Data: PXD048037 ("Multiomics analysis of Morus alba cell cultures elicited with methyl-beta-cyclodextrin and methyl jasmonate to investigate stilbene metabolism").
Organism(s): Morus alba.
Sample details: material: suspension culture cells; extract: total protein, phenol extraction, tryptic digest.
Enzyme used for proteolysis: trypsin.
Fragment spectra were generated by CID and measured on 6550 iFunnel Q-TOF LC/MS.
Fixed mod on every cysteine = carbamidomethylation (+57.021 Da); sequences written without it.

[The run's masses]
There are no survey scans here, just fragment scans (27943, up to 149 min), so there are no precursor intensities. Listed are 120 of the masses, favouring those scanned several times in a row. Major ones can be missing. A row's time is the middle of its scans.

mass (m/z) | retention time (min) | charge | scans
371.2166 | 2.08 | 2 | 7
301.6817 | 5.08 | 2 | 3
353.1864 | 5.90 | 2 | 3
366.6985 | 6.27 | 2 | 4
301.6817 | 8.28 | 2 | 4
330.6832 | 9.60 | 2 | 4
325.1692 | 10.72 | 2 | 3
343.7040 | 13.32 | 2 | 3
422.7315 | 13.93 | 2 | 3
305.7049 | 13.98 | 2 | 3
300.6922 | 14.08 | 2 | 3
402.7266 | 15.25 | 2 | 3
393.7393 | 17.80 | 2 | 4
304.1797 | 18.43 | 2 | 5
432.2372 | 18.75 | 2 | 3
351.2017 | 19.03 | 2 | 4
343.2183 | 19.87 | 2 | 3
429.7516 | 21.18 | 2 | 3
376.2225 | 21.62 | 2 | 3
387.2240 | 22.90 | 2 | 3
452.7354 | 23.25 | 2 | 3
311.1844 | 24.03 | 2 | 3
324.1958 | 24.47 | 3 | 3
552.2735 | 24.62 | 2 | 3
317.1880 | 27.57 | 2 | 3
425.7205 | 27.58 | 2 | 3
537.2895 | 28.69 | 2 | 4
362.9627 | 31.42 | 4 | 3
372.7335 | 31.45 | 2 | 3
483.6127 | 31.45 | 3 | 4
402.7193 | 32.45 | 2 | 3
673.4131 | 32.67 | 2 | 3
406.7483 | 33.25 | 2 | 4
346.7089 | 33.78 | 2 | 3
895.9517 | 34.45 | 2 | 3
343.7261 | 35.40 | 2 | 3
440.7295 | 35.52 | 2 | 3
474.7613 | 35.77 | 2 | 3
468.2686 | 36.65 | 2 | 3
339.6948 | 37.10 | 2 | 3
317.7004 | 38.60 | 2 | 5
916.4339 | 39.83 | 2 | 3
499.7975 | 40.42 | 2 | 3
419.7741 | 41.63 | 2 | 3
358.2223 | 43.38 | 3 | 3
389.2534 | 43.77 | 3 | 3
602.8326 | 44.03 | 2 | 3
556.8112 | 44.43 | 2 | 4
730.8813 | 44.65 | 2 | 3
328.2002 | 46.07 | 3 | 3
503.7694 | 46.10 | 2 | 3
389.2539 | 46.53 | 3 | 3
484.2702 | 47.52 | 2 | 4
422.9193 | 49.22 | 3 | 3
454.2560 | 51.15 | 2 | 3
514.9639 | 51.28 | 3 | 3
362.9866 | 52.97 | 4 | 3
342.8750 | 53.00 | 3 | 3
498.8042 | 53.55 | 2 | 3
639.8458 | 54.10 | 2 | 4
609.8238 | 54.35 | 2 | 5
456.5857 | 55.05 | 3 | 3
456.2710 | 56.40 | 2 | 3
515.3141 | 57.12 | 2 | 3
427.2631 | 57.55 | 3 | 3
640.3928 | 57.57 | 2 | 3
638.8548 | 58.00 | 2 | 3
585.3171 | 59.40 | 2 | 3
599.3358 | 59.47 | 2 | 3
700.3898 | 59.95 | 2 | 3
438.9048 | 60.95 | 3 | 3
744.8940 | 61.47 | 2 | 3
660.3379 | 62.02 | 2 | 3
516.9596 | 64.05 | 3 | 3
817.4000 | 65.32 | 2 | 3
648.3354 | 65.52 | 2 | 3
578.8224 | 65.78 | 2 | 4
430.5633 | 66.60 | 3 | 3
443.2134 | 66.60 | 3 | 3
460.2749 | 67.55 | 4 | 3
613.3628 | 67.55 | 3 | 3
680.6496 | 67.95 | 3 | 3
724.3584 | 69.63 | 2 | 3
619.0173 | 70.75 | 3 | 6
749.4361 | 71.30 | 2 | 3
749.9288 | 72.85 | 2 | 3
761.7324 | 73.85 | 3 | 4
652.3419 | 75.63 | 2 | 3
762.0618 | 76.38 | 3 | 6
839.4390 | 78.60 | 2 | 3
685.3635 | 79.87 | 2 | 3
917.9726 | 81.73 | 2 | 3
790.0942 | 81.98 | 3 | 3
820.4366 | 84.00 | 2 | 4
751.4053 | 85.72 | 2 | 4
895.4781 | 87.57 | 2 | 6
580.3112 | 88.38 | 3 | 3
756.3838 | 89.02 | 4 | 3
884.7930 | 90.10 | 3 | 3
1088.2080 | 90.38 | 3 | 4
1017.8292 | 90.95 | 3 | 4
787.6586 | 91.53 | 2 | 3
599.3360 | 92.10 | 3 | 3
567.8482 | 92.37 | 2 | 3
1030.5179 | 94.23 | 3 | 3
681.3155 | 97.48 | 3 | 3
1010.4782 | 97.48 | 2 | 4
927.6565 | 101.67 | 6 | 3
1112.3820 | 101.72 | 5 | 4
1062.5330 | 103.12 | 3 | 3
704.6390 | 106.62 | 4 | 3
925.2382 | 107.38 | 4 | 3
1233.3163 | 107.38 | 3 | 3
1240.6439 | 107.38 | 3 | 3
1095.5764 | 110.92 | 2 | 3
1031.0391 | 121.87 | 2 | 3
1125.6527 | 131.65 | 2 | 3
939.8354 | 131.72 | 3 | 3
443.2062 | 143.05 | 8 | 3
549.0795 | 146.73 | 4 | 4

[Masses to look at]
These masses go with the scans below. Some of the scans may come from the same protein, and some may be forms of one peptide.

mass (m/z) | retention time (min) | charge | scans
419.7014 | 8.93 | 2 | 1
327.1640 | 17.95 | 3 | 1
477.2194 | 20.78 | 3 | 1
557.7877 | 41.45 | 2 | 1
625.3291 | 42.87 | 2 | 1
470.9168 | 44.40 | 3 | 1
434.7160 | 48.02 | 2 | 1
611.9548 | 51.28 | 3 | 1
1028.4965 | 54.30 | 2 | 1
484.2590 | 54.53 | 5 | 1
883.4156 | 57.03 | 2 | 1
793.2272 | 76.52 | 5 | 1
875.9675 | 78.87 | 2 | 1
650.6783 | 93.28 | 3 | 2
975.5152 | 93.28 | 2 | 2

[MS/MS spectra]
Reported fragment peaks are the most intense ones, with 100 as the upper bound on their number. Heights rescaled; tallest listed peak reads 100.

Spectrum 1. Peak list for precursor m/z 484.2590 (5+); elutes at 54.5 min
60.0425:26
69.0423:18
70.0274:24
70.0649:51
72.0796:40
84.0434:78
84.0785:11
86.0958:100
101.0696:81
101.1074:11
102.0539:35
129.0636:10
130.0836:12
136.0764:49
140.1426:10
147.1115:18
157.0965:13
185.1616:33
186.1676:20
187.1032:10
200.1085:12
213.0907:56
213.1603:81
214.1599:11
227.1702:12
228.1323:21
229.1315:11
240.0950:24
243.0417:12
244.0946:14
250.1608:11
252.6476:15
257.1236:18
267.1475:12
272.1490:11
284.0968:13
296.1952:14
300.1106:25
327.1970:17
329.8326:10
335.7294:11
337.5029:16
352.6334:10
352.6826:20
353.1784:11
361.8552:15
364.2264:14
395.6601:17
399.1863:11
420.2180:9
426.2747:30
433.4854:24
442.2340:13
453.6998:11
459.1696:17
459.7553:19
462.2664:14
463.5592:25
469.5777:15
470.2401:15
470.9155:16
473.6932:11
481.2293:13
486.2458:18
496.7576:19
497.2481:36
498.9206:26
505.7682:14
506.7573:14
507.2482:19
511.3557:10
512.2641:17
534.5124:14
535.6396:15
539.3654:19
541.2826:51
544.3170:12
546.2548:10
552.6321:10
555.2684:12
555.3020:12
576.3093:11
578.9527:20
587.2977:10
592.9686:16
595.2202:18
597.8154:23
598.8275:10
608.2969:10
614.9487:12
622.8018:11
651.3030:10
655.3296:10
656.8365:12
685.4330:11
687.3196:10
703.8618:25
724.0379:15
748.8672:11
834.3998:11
Identified fragments:
147.1115,y1 +K
505.7682,y9²⁺
541.2826,y10²⁺ +A
597.8154,y11²⁺ +I
655.3296,y12²⁺ +D
703.8618,y13²⁺ +P
469.5777,y13³⁺
213.1603,b2 +VL
426.2747,b4 +VN
539.3654,b5 +I
724.0379,b20³⁺
496.7576,y9-H2O²⁺
497.2481,y9-NH3²⁺
185.1616,a2
257.1236,int(AQG)
70.0649,imm P
72.0796,imm V
84.0434,imm E-H2O
86.0958,imm L/I
101.0696,imm Q
101.1074,imm K
102.0539,imm E
Proposed peptide: VLVNIEQQSPDIAQGVHGHFTK
How sure: probable, 90%

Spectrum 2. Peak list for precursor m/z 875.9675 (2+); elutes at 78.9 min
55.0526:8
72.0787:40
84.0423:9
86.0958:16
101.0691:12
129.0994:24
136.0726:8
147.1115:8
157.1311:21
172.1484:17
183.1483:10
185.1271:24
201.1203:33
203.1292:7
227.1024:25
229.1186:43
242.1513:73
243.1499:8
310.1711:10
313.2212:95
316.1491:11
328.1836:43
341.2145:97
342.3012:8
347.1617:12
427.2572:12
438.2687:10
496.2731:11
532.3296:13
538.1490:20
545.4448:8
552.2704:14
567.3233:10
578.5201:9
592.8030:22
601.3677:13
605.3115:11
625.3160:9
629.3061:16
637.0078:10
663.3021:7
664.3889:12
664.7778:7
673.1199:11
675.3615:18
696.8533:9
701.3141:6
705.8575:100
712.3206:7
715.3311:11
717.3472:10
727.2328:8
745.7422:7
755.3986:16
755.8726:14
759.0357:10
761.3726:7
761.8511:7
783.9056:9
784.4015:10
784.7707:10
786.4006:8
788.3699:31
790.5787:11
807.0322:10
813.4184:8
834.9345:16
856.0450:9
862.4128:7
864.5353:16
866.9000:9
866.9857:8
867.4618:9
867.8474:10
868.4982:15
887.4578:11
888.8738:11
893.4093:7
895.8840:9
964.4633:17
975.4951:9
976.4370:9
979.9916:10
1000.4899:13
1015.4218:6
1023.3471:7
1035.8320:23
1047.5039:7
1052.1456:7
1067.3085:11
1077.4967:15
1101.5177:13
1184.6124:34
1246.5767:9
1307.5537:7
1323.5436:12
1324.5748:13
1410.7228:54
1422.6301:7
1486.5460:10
Identified fragments:
147.1115,y1 +K
310.1711,y2 +Y
625.3160,y5 +VDT
788.3699,y6 +Y
887.4578,y7 +V
1184.6124,y10 +PLS
592.8030,y10²⁺
1410.7228,y12 +PE
705.8575,y12²⁺
755.3986,y13²⁺ +V
783.9056,y14²⁺ +G
185.1271,b2 +AI
242.1513,b3 +G
341.2145,b4 +V
438.2687,b5 +P
567.3233,b6 +E
696.8533,y12-H2O²⁺
157.1311,a2
313.2212,a4
867.4618,parent-NH3²⁺
316.1491,int(VDT)
72.0787,imm V
86.0958,imm L/I
136.0726,imm Y
784.4015,y14²⁺ 13C
Proposed peptide: AIGVPEPLSVYVDTYK
How sure: secure, 99%

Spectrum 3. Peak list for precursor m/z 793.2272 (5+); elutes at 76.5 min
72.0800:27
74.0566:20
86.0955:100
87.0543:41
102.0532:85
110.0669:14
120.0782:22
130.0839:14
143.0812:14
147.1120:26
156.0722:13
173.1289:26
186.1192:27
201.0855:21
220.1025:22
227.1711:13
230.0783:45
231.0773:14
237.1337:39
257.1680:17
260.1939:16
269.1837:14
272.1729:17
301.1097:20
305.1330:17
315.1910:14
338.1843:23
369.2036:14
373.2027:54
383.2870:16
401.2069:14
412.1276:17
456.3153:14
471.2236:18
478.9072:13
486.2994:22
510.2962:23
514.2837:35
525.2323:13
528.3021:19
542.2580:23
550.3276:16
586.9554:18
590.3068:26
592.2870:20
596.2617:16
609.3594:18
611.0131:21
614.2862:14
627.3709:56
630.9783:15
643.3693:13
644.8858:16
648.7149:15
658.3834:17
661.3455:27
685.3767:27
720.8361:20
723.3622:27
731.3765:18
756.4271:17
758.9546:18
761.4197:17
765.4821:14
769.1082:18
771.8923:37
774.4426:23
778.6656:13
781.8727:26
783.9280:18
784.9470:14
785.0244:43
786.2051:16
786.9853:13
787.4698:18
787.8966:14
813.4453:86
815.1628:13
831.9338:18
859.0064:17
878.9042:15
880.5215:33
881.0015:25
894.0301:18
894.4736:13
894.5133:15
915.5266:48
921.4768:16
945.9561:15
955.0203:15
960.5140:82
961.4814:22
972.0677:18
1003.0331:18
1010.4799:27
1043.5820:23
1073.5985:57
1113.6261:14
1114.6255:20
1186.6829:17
Identified fragments:
147.1120,y1 +K
373.2027,y3 +PE
486.2994,y4 +I
644.8858,y11²⁺
786.9853,y13²⁺ +LK[+43.0058]
915.5266,y16²⁺ +AAD
972.0677,y17²⁺ +I
237.1337,b2 +VH
338.1843,b3 +T
550.3276,b5 +VL
731.3765,b13²⁺
945.9561,b17²⁺
630.9783,b17³⁺
1010.4799,b18²⁺ +E
130.0839,y1-NH3
110.0669,b2-H2O²⁺
771.8923,b14-H2O²⁺
72.0800,imm V
86.0955,imm L/I
87.0543,imm N
Proposed peptide: VHTVLISTQHDETVTNDEIAADLK[+43.0058]EHVIKPVIPEK
How sure: outside chance, 30%
Other candidates: anything else - favoured, 70%

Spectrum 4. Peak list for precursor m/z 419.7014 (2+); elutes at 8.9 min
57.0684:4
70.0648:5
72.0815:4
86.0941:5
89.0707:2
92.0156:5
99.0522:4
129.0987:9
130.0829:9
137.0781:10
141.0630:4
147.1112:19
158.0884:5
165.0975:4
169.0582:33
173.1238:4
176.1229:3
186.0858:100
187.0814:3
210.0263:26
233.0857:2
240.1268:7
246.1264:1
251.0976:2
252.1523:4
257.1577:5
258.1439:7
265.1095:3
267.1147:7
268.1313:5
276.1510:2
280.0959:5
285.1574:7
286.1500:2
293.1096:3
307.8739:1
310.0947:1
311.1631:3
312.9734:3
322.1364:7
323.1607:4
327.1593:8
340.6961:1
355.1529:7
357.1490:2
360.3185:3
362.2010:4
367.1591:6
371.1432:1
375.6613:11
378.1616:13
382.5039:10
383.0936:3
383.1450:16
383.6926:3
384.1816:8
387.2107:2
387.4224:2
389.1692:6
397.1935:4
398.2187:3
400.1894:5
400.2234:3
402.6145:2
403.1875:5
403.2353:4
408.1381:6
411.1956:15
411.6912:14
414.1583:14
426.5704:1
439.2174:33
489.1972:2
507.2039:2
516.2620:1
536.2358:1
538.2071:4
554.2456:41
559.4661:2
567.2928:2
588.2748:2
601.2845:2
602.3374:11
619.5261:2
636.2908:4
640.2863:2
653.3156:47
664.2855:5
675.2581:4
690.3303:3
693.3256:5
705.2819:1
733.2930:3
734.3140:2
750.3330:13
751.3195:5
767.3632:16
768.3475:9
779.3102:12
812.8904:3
Identified fragments:
147.1112,y1 +K
276.1510,y2 +E
439.2174,y3 +Y
554.2456,y4 +D
653.3156,y5 +V
327.1593,y5²⁺
767.3632,y6 +N
384.1816,y6²⁺
186.0858,b2 +AN
285.1574,b3 +V
400.1894,b4 +D
258.1439,y2-H2O
536.2358,y4-H2O
636.2908,y5-NH3
750.3330,y6-NH3
169.0582,b2-NH3
268.1313,b3-NH3
675.2581,b6-NH3
257.1577,a3
411.1956,parent-NH3²⁺
408.1381,int(DYE)
507.2039,int(VDYE)
72.0815,imm V
Proposed peptide: ANVDYEK
How sure: secure, 99%

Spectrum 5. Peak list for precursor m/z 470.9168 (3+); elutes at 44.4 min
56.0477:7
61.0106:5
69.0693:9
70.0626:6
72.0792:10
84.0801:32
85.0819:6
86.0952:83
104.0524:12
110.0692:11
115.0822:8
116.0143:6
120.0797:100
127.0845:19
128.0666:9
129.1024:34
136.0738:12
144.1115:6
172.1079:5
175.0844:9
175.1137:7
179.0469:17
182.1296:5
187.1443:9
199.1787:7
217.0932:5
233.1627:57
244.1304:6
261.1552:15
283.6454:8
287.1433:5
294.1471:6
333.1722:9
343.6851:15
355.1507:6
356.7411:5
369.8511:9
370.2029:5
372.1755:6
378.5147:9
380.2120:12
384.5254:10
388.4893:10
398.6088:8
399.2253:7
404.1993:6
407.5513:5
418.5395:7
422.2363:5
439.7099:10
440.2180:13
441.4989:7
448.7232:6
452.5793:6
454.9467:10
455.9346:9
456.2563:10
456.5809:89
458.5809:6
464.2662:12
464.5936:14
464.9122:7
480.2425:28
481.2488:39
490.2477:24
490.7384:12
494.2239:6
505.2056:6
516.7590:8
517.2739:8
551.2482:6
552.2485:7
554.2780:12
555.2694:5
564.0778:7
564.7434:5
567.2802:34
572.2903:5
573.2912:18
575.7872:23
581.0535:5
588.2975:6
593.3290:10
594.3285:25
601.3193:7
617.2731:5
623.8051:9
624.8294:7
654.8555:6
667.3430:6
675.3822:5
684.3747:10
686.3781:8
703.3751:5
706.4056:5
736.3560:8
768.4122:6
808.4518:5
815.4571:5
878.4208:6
Identified fragments:
573.2912,y5
287.1433,y5²⁺
736.3560,y6 +Y
404.1993,y7²⁺ +A
878.4208,y8 +A
439.7099,y8²⁺
490.2477,y9²⁺ +T
575.7872,y10²⁺ +K[+43.0058]
261.1552,b2 +FL
675.3822,b6
516.7590,b9²⁺ +YGH
567.2802,y10-NH3²⁺
623.8051,y11-NH3²⁺
233.1627,a2
464.9122,parent-H2O³⁺
86.0952,imm L/I
110.0692,imm H
120.0797,imm F
136.0738,imm Y
Proposed peptide: FLK[+43.0058]TAAYGHFGR
How sure: probable, 85%
Other candidates: anything else - outside chance, 15%

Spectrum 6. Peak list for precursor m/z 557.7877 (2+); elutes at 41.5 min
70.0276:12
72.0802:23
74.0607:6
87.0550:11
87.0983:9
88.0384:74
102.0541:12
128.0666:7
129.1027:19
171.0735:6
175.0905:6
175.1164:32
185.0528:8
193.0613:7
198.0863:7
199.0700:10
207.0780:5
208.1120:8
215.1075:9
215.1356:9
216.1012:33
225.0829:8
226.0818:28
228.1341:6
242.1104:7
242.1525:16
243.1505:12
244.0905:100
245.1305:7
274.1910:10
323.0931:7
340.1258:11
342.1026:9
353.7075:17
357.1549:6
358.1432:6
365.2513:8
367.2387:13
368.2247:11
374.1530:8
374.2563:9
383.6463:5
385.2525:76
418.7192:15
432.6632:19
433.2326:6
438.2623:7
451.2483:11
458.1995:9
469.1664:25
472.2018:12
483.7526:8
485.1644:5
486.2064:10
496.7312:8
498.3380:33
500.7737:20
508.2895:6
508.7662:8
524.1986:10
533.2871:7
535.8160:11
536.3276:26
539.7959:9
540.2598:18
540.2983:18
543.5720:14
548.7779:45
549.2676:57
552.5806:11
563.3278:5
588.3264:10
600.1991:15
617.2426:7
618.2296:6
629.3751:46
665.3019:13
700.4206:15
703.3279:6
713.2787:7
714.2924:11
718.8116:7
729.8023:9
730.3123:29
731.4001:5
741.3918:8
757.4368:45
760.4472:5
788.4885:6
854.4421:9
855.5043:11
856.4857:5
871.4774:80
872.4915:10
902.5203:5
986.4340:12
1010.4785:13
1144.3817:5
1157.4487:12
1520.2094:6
Identified fragments:
175.1164,y1 +R
385.2525,y3 +PL
498.3380,y4 +I
629.3751,y5 +M
700.4206,y6 +A
757.4368,y7 +G
871.4774,y8 +N
500.7737,y9²⁺ +E
244.0905,b2 +NE
617.2426,b6
730.3123,b7 +I
368.2247,y3-NH3
854.4421,y8-NH3
226.0818,b2-H2O
340.1258,b3-H2O
469.1664,b5-NH3
600.1991,b6-NH3
713.2787,b7-NH3
87.0550,a1
216.1012,a2
548.7779,parent-H2O²⁺
549.2676,parent-NH3²⁺
245.1305,int(MI)
102.0541,imm E
Proposed peptide: NENGAMIPLR
How sure: secure, 99%

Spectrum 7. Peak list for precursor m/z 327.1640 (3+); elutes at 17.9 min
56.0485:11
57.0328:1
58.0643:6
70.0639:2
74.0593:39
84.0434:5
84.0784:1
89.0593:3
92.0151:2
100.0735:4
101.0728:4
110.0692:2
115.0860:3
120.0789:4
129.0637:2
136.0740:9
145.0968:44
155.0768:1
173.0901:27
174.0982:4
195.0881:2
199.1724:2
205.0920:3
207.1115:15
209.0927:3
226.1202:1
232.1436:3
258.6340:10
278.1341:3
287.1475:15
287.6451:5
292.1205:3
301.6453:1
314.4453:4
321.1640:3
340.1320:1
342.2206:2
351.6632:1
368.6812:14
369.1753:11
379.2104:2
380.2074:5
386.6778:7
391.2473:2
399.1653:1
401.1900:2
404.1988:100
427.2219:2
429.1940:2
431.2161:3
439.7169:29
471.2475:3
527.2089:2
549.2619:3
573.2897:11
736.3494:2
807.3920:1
Compared with scan 5, the neutral mass is about 431.26 Da lighter. Recurring here: that scan's y5, y5²⁺, y6, y7²⁺ and y8²⁺.
Identified fragments:
232.1436,y2 +GR
379.2104,y3 +F
258.6340,y4²⁺ +H
573.2897,y5 +G
287.1475,y5²⁺
736.3494,y6 +Y
368.6812,y6²⁺
807.3920,y7 +A
404.1988,y7²⁺
439.7169,y8²⁺ +A
173.0901,b2 +TA
226.1202,b3-H2O
74.0593,a1
145.0968,a2
321.1640,parent-H2O³⁺
195.0881,int(GH)
110.0692,imm H
120.0789,imm F
136.0740,imm Y
Proposed peptide: TAAYGHFGR
How sure: secure, 99%

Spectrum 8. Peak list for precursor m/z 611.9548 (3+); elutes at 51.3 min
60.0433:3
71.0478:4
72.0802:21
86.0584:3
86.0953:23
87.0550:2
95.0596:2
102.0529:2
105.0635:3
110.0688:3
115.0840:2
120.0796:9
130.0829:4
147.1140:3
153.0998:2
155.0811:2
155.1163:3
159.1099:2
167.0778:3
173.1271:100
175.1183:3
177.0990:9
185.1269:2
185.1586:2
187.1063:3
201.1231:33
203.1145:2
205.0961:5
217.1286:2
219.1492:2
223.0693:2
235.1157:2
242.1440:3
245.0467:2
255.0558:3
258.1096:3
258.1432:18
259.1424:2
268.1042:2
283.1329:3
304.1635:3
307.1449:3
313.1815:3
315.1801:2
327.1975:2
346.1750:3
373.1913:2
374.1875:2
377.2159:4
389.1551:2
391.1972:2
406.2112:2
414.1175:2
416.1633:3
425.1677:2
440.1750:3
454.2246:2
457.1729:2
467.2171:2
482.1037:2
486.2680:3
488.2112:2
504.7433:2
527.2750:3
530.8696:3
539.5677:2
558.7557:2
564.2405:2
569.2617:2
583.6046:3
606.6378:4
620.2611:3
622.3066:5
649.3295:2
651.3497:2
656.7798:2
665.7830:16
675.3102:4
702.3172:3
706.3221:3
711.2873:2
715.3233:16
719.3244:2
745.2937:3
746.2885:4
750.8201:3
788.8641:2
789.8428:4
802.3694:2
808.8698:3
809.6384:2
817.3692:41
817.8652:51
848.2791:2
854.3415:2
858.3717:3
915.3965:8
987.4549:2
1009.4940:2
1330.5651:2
Identified fragments:
147.1140,y1 +K
307.1449,y2 +C
745.2937,y6
858.3717,y7 +L
915.3965,y8 +G
1330.5651,y12
665.7830,y12²⁺
715.3233,y13²⁺ +V
788.8641,y14²⁺ +F
817.3692,y15²⁺ +G
201.1231,b2 +SI
258.1432,b3 +G
656.7798,y12-H2O²⁺
706.3221,y13-H2O²⁺
808.8698,y15-NH3²⁺
486.2680,b5-H2O
802.3694,b8-H2O
60.0433,a1
173.1271,a2
187.1063,int(VS)
205.0961,int(GF)
304.1635,int(GFV)
391.1972,int(GFVS)
72.0802,imm V
86.0953,imm L/I
87.0550,imm N
110.0688,imm H
120.0796,imm F
817.8652,y15²⁺ 13C
Proposed peptide: SIGFVSDNVGLDADHCK
How sure: secure, 99%

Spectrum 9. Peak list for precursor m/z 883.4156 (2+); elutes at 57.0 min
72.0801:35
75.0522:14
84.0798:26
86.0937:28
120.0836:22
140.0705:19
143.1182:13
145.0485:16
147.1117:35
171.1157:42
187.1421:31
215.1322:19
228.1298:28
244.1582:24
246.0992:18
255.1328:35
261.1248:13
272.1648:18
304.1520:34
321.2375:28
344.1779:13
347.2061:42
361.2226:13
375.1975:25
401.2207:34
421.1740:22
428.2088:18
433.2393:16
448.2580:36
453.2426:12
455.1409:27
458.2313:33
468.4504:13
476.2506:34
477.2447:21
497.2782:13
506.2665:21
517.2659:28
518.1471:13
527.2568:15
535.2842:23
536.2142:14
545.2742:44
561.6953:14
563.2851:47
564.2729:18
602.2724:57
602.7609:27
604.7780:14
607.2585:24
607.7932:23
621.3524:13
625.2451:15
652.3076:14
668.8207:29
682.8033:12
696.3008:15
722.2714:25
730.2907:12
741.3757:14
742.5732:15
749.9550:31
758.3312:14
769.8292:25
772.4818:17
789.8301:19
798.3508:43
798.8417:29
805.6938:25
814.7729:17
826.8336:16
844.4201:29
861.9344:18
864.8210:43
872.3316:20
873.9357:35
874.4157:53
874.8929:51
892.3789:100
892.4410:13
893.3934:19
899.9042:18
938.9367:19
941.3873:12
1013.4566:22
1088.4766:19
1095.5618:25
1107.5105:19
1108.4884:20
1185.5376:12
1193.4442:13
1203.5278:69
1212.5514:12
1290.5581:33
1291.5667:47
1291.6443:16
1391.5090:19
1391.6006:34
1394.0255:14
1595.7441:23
Identified fragments:
147.1117,y1 +K
536.2142,y4 +DNC
607.2585,y5 +A
722.2714,y6 +D
892.3789,y8 +GL
1203.5278,y11 +PDV
602.2724,y11²⁺
1290.5581,y12 +S
1391.6006,y13 +T
696.3008,y13²⁺
769.8292,y14²⁺ +F
798.3508,y15²⁺ +G
171.1157,b2 +GI
228.1298,b3 +G
375.1975,b4 +F
476.2506,b5 +T
563.2851,b6 +S
874.4157,b9 +PDV
1088.4766,y10-H2O
1185.5376,y11-H2O
789.8301,y15-NH3²⁺
458.2313,b5-H2O
545.2742,b6-H2O
143.1182,a2
347.2061,a4
535.2842,a6
874.8929,parent-NH3²⁺
72.0801,imm V
84.0798,imm K-NH3
86.0937,imm L/I
120.0836,imm F
1291.5667,y12 13C
Proposed peptide: GIGFTSPDVGLDADNCK
How sure: probable, 90%

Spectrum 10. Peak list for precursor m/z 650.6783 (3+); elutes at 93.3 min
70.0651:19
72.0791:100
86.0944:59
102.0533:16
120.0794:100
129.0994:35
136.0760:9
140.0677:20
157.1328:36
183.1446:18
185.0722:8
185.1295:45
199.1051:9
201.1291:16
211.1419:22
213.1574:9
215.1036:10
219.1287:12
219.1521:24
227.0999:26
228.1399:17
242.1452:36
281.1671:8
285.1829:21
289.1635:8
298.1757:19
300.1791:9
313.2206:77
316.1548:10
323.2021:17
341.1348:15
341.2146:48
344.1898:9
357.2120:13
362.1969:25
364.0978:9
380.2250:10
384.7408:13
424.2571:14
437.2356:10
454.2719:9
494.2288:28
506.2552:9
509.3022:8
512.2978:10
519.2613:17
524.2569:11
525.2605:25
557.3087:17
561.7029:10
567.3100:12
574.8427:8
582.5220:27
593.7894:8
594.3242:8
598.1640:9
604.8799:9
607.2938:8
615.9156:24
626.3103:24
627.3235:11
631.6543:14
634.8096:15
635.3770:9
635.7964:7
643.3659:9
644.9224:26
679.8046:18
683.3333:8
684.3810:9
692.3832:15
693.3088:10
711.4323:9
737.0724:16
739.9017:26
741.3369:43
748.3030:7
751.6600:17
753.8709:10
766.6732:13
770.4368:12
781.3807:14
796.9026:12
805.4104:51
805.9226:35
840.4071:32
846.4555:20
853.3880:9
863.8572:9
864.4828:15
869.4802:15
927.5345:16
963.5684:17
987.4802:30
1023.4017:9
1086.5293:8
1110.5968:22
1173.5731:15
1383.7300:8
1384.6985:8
Identified fragments:
362.1969,y4
525.2605,y5 +Y
626.3103,y6 +T
741.3369,y7 +D
840.4071,y8 +V
987.4802,y9 +F
1086.5293,y10 +V
1173.5731,y11 +S
1383.7300,y13 +PL
805.4104,y15²⁺ +PE
185.1295,b2 +AI
242.1452,b3 +G
341.2146,b4 +V
567.3100,b6 +PE
864.4828,b9 +PLS
963.5684,b10 +V
1110.5968,b11 +F
344.1898,y4-H2O
796.9026,y15-NH3²⁺
323.2021,b4-H2O
846.4555,b9-H2O
157.1328,a2
313.2206,a4
199.1051,int(PE-CO)
211.1419,int(PL)
215.1036,int(VD)
227.0999,int(PE)
298.1757,int(PLS)
437.2356,int(PEPL)
70.0651,imm P
72.0791,imm V
86.0944,imm L/I
102.0533,imm E
120.0794,imm F
136.0760,imm Y
Proposed peptide: AIGVPEPLSVFVDTYGTGK
How sure: secure, 99%

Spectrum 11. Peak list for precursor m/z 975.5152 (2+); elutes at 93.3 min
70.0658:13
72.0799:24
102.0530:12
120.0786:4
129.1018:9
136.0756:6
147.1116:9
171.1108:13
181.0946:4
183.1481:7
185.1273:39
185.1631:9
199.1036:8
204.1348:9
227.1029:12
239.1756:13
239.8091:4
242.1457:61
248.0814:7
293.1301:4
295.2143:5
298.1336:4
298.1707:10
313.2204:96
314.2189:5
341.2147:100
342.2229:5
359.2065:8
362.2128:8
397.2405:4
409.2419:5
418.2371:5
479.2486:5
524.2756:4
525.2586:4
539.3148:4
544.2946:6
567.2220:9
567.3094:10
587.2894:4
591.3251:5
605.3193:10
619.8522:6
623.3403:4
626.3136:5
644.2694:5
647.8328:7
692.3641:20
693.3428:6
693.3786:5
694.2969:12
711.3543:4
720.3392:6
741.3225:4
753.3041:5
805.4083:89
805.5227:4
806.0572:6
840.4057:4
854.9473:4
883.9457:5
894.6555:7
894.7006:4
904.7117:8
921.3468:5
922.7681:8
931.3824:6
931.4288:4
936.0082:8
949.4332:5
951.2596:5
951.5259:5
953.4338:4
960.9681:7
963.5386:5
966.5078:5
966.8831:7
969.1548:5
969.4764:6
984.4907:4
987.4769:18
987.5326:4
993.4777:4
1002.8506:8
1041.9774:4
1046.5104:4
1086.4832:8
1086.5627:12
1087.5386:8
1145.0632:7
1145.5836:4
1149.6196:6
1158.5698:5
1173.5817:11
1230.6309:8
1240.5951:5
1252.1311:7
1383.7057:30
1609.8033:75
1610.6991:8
Same neutral mass as scan 10, at another charge and at about the same time. Shared peaks include that scan's b6, y5, y6, y8, y9, y11, y13 and y15²⁺.
Identified fragments:
147.1116,y1 +K
204.1348,y2 +G
525.2586,y5 +YGT
626.3136,y6 +T
840.4057,y8 +VD
987.4769,y9 +F
1086.5627,y10 +V
1173.5817,y11 +S
587.2894,y11²⁺
1383.7057,y13 +PL
692.3641,y13²⁺
1609.8033,y15 +PE
805.4083,y15²⁺
854.9473,y16²⁺ +V
185.1273,b2 +AI
242.1457,b3 +G
341.2147,b4 +V
567.3094,b6 +PE
963.5386,b10
129.1018,y1-H2O
969.4764,y9-H2O
313.2204,a4
539.3148,a6
966.5078,parent-H2O²⁺
171.1108,int(IG)
227.1029,int(PE)
397.2405,int(PLSV)
623.3403,int(PEPLSV)
70.0658,imm P
72.0799,imm V
102.0530,imm E
120.0786,imm F
136.0756,imm Y
Proposed peptide: AIGVPEPLSVFVDTYGTGK
How sure: secure, 99%

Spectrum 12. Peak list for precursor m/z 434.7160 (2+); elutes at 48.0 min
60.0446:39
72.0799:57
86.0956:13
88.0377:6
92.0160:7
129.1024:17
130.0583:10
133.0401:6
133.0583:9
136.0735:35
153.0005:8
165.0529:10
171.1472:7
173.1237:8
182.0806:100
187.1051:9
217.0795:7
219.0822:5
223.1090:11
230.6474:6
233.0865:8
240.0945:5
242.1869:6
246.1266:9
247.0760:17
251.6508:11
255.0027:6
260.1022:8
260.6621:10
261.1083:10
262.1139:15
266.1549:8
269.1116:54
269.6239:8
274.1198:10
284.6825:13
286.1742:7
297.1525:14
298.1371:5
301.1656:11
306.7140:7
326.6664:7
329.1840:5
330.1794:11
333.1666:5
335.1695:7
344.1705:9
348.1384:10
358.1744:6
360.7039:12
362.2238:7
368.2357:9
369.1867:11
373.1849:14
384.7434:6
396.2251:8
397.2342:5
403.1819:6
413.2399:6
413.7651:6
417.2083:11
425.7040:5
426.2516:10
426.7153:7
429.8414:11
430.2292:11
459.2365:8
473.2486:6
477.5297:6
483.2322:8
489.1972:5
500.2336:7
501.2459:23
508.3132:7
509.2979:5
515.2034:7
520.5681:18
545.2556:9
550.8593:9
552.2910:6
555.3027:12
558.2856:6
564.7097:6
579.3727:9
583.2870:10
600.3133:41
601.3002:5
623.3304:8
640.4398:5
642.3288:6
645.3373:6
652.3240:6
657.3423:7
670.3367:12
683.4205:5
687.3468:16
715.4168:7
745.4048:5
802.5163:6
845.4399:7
Identified fragments:
182.0806,y1 +Y
269.1116,y2 +S
274.1198,b2 +CI
373.1849,b3 +V
501.2459,b4 +Q
600.3133,b5 +V
687.3468,b6 +S
483.2322,b4-H2O
583.2870,b5-NH3
133.0401,a1
246.1266,a2
473.2486,a4
425.7040,parent-H2O²⁺
60.0446,imm S
72.0799,imm V
86.0956,imm L/I
136.0735,imm Y
Proposed peptide: CIVQVSY
How sure: probable, 90%

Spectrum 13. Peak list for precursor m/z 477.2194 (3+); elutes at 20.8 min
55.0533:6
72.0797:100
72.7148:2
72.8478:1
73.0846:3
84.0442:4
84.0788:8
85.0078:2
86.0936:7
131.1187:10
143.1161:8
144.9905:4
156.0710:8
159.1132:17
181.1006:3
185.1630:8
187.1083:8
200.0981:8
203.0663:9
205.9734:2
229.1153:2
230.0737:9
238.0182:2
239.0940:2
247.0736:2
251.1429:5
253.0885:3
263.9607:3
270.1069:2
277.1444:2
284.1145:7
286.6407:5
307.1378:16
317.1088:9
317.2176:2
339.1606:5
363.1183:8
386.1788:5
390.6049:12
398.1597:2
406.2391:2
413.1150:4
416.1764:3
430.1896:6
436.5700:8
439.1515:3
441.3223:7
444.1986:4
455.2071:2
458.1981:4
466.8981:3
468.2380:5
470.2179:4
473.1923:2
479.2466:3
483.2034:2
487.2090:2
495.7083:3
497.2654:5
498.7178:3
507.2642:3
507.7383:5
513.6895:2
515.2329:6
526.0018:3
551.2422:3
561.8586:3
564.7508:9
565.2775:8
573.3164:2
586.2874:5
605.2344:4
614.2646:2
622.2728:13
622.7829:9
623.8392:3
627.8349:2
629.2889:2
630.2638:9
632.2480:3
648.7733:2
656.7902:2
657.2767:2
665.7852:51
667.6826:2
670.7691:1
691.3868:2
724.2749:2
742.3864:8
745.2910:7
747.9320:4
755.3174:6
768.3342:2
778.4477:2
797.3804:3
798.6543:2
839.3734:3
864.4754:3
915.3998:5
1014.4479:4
Relative to scan 8, the neutral mass is about 404.21 Da lighter. Shared peaks include that scan's y2, y6, y8 and y12²⁺.
Identified fragments:
307.1378,y2 +CK
444.1986,y3 +H
630.2638,y5 +AD
745.2910,y6 +D
915.3998,y8 +GL
458.1981,y8²⁺
1014.4479,y9 +V
507.7383,y9²⁺
564.7508,y10²⁺ +N
622.2728,y11²⁺ +D
665.7852,y12²⁺ +S
187.1083,b2 +VS
416.1764,b4 +DN
656.7902,y12-H2O²⁺
657.2767,y12-NH3²⁺
398.1597,b4-H2O
159.1132,a2
203.0663,int(SD)
229.1153,int(LD)
317.1088,int(SDN)
72.0797,imm V
86.0936,imm L/I
Proposed peptide: VSDNVGLDADHCK
How sure: secure, 99%

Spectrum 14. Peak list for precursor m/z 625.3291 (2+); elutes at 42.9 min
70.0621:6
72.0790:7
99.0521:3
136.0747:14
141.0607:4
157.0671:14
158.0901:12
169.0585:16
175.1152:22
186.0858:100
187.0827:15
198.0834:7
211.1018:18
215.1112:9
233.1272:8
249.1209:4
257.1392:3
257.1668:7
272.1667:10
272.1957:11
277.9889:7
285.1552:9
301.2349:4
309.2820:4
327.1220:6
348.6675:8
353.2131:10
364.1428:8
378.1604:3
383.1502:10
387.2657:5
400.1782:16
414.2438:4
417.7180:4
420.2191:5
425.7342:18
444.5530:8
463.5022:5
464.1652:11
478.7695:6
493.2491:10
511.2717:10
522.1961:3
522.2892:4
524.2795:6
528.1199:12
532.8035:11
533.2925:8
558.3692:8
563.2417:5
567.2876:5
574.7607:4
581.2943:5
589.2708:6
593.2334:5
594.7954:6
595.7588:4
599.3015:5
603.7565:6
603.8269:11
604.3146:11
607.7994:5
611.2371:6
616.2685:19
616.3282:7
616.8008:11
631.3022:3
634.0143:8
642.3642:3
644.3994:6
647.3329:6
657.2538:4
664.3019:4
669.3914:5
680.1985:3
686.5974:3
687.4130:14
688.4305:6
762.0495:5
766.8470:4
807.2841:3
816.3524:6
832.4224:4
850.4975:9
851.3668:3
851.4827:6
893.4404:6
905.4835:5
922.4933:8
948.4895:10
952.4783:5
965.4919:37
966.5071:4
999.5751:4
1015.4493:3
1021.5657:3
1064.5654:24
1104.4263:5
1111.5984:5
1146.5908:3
Relative to scan 4, the neutral mass is about 411.26 Da heavier. Recurring here: scan 4's b2 and b3. Shifted by that mass: that scan's y1 to 558.3692 (y4 here), y2 to 687.4130 (y5 here), y4 to 965.4919 (y7 here), y5 to 1064.5654 (y8 here).
Identified fragments:
175.1152,y1 +R
387.2657,y3 +IV
558.3692,y4 +K[+43.0058]
687.4130,y5 +E
425.7342,y6²⁺ +Y
965.4919,y7 +D
1064.5654,y8 +V
186.0858,b2 +AN
285.1552,b3 +V
400.1782,b4 +D
563.2417,b5 +Y
669.3914,y5-H2O
948.4895,y7-NH3
524.2795,y8-NH3²⁺
581.2943,y9-NH3²⁺
169.0585,b2-NH3
383.1502,b4-NH3
158.0901,a2
616.3282,parent-H2O²⁺
616.8008,parent-NH3²⁺
378.1604,int(VDY)
72.0790,imm V
136.0747,imm Y
Proposed peptide: ANVDYEK[+43.0058]IVR
How sure: probable, 90%

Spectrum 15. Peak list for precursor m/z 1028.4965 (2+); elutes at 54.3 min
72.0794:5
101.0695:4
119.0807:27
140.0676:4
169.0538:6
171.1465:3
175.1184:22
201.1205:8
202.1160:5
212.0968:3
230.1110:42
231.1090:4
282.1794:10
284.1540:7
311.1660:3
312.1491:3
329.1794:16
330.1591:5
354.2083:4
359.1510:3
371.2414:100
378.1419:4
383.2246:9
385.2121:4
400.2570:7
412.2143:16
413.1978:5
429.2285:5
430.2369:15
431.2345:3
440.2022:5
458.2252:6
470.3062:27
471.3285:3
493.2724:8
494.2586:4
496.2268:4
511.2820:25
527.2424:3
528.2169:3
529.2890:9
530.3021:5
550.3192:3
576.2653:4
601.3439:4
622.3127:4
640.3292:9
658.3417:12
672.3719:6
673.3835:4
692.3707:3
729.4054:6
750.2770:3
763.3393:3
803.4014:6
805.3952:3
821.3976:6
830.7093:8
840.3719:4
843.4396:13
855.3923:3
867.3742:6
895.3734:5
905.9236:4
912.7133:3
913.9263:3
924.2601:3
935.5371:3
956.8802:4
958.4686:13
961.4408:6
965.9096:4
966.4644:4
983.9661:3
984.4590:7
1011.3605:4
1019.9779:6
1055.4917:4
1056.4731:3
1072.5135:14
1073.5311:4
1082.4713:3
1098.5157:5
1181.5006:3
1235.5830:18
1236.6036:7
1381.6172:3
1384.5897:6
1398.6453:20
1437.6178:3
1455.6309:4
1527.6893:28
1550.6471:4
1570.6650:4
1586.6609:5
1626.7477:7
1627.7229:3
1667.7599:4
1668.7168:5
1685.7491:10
Identified fragments:
175.1184,y1 +R
371.2414,y3 +PV
470.3062,y4 +V
601.3439,y5 +M
672.3719,y6 +A
729.4054,y7 +G
843.4396,y8 +N
958.4686,y9 +D
1072.5135,y10 +N
1235.5830,y11 +Y
1398.6453,y12 +Y
1527.6893,y13 +E
1626.7477,y14 +V
913.9263,y16²⁺ +VT
230.1110,b2 +TQ
329.1794,b3 +V
430.2369,b4 +T
529.2890,b5 +V
658.3417,b6 +E
821.3976,b7 +Y
984.4590,b8 +Y
1098.5157,b9 +N
1384.5897,b12 +DNG
1455.6309,b13 +A
1586.6609,b14 +M
1685.7491,b15 +V
354.2083,y3-NH3
1055.4917,y10-NH3
1381.6172,y12-NH3
855.3923,y15-H2O²⁺
311.1660,b3-H2O
312.1491,b3-NH3
412.2143,b4-H2O
413.1978,b4-NH3
511.2820,b5-H2O
640.3292,b6-H2O
803.4014,b7-H2O
966.4644,b8-H2O
1437.6178,b13-H2O
1667.7599,b15-H2O
1668.7168,b15-NH3
202.1160,a2
1019.9779,parent-NH3²⁺
201.1205,int(VT)
429.2285,int(VTVE)
72.0794,imm V
101.0695,imm Q
Proposed peptide: TQVTVEYYNDNGAMVPVR
How sure: secure, 99%

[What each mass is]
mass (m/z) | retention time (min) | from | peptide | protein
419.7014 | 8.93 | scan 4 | ANVDYEK | S-adenosylmethionine synthase (W9RAW2)
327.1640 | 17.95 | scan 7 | TAAYGHFGR | S-adenosylmethionine synthase (W9RAW2)
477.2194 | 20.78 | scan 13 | VSDNVGLDADHCK | S-adenosylmethionine synthase (W9RAW2)
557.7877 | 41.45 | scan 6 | NENGAMIPLR | a variant or close relative of S-adenosylmethionine synthase (W9RAW2)
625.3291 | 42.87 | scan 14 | ANVDYEK[+43.0058]IVR | S-adenosylmethionine synthase (W9RAW2)
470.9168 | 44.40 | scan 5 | FLK[+43.0058]TAAYGHFGR | S-adenosylmethionine synthase (W9RAW2)
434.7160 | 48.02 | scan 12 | CIVQVSY | S-adenosylmethionine synthase (W9RAW2)
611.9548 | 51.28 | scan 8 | SIGFVSDNVGLDADHCK | S-adenosylmethionine synthase (W9RAW2)
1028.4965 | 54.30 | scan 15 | TQVTVEYYNDNGAMVPVR | S-adenosylmethionine synthase (W9RAW2)
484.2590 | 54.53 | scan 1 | VLVNIEQQSPDIAQGVHGHFTK | a variant or close relative of S-adenosylmethionine synthase (W9RAW2)
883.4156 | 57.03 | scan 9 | GIGFTSPDVGLDADNCK | a variant or close relative of S-adenosylmethionine synthase (W9RAW2)
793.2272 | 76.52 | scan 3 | VHTVLISTQHDETVTNDEIAADLK[+43.0058]EHVIKPVIPEK (only a guess) | S-adenosylmethionine synthase (W9RAW2), if the peptide is right
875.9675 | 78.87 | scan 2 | AIGVPEPLSVYVDTYK | a variant or close relative of S-adenosylmethionine synthase (W9RAW2)
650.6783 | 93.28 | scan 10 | AIGVPEPLSVFVDTYGTGK | a variant or close relative of S-adenosylmethionine synthase (W9RAW2)
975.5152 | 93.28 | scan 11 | AIGVPEPLSVFVDTYGTGK | a variant or close relative of S-adenosylmethionine synthase (W9RAW2)

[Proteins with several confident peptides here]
- Scans 1, 2, 4, 5, 6, 7, 8, 9, 10, 11, 12, 13, 14 and 15: 13 peptides of S-adenosylmethionine synthase (L484_025140, W9RAW2, Morus notabilis) or of its close relatives. Scan 3 may belong here too.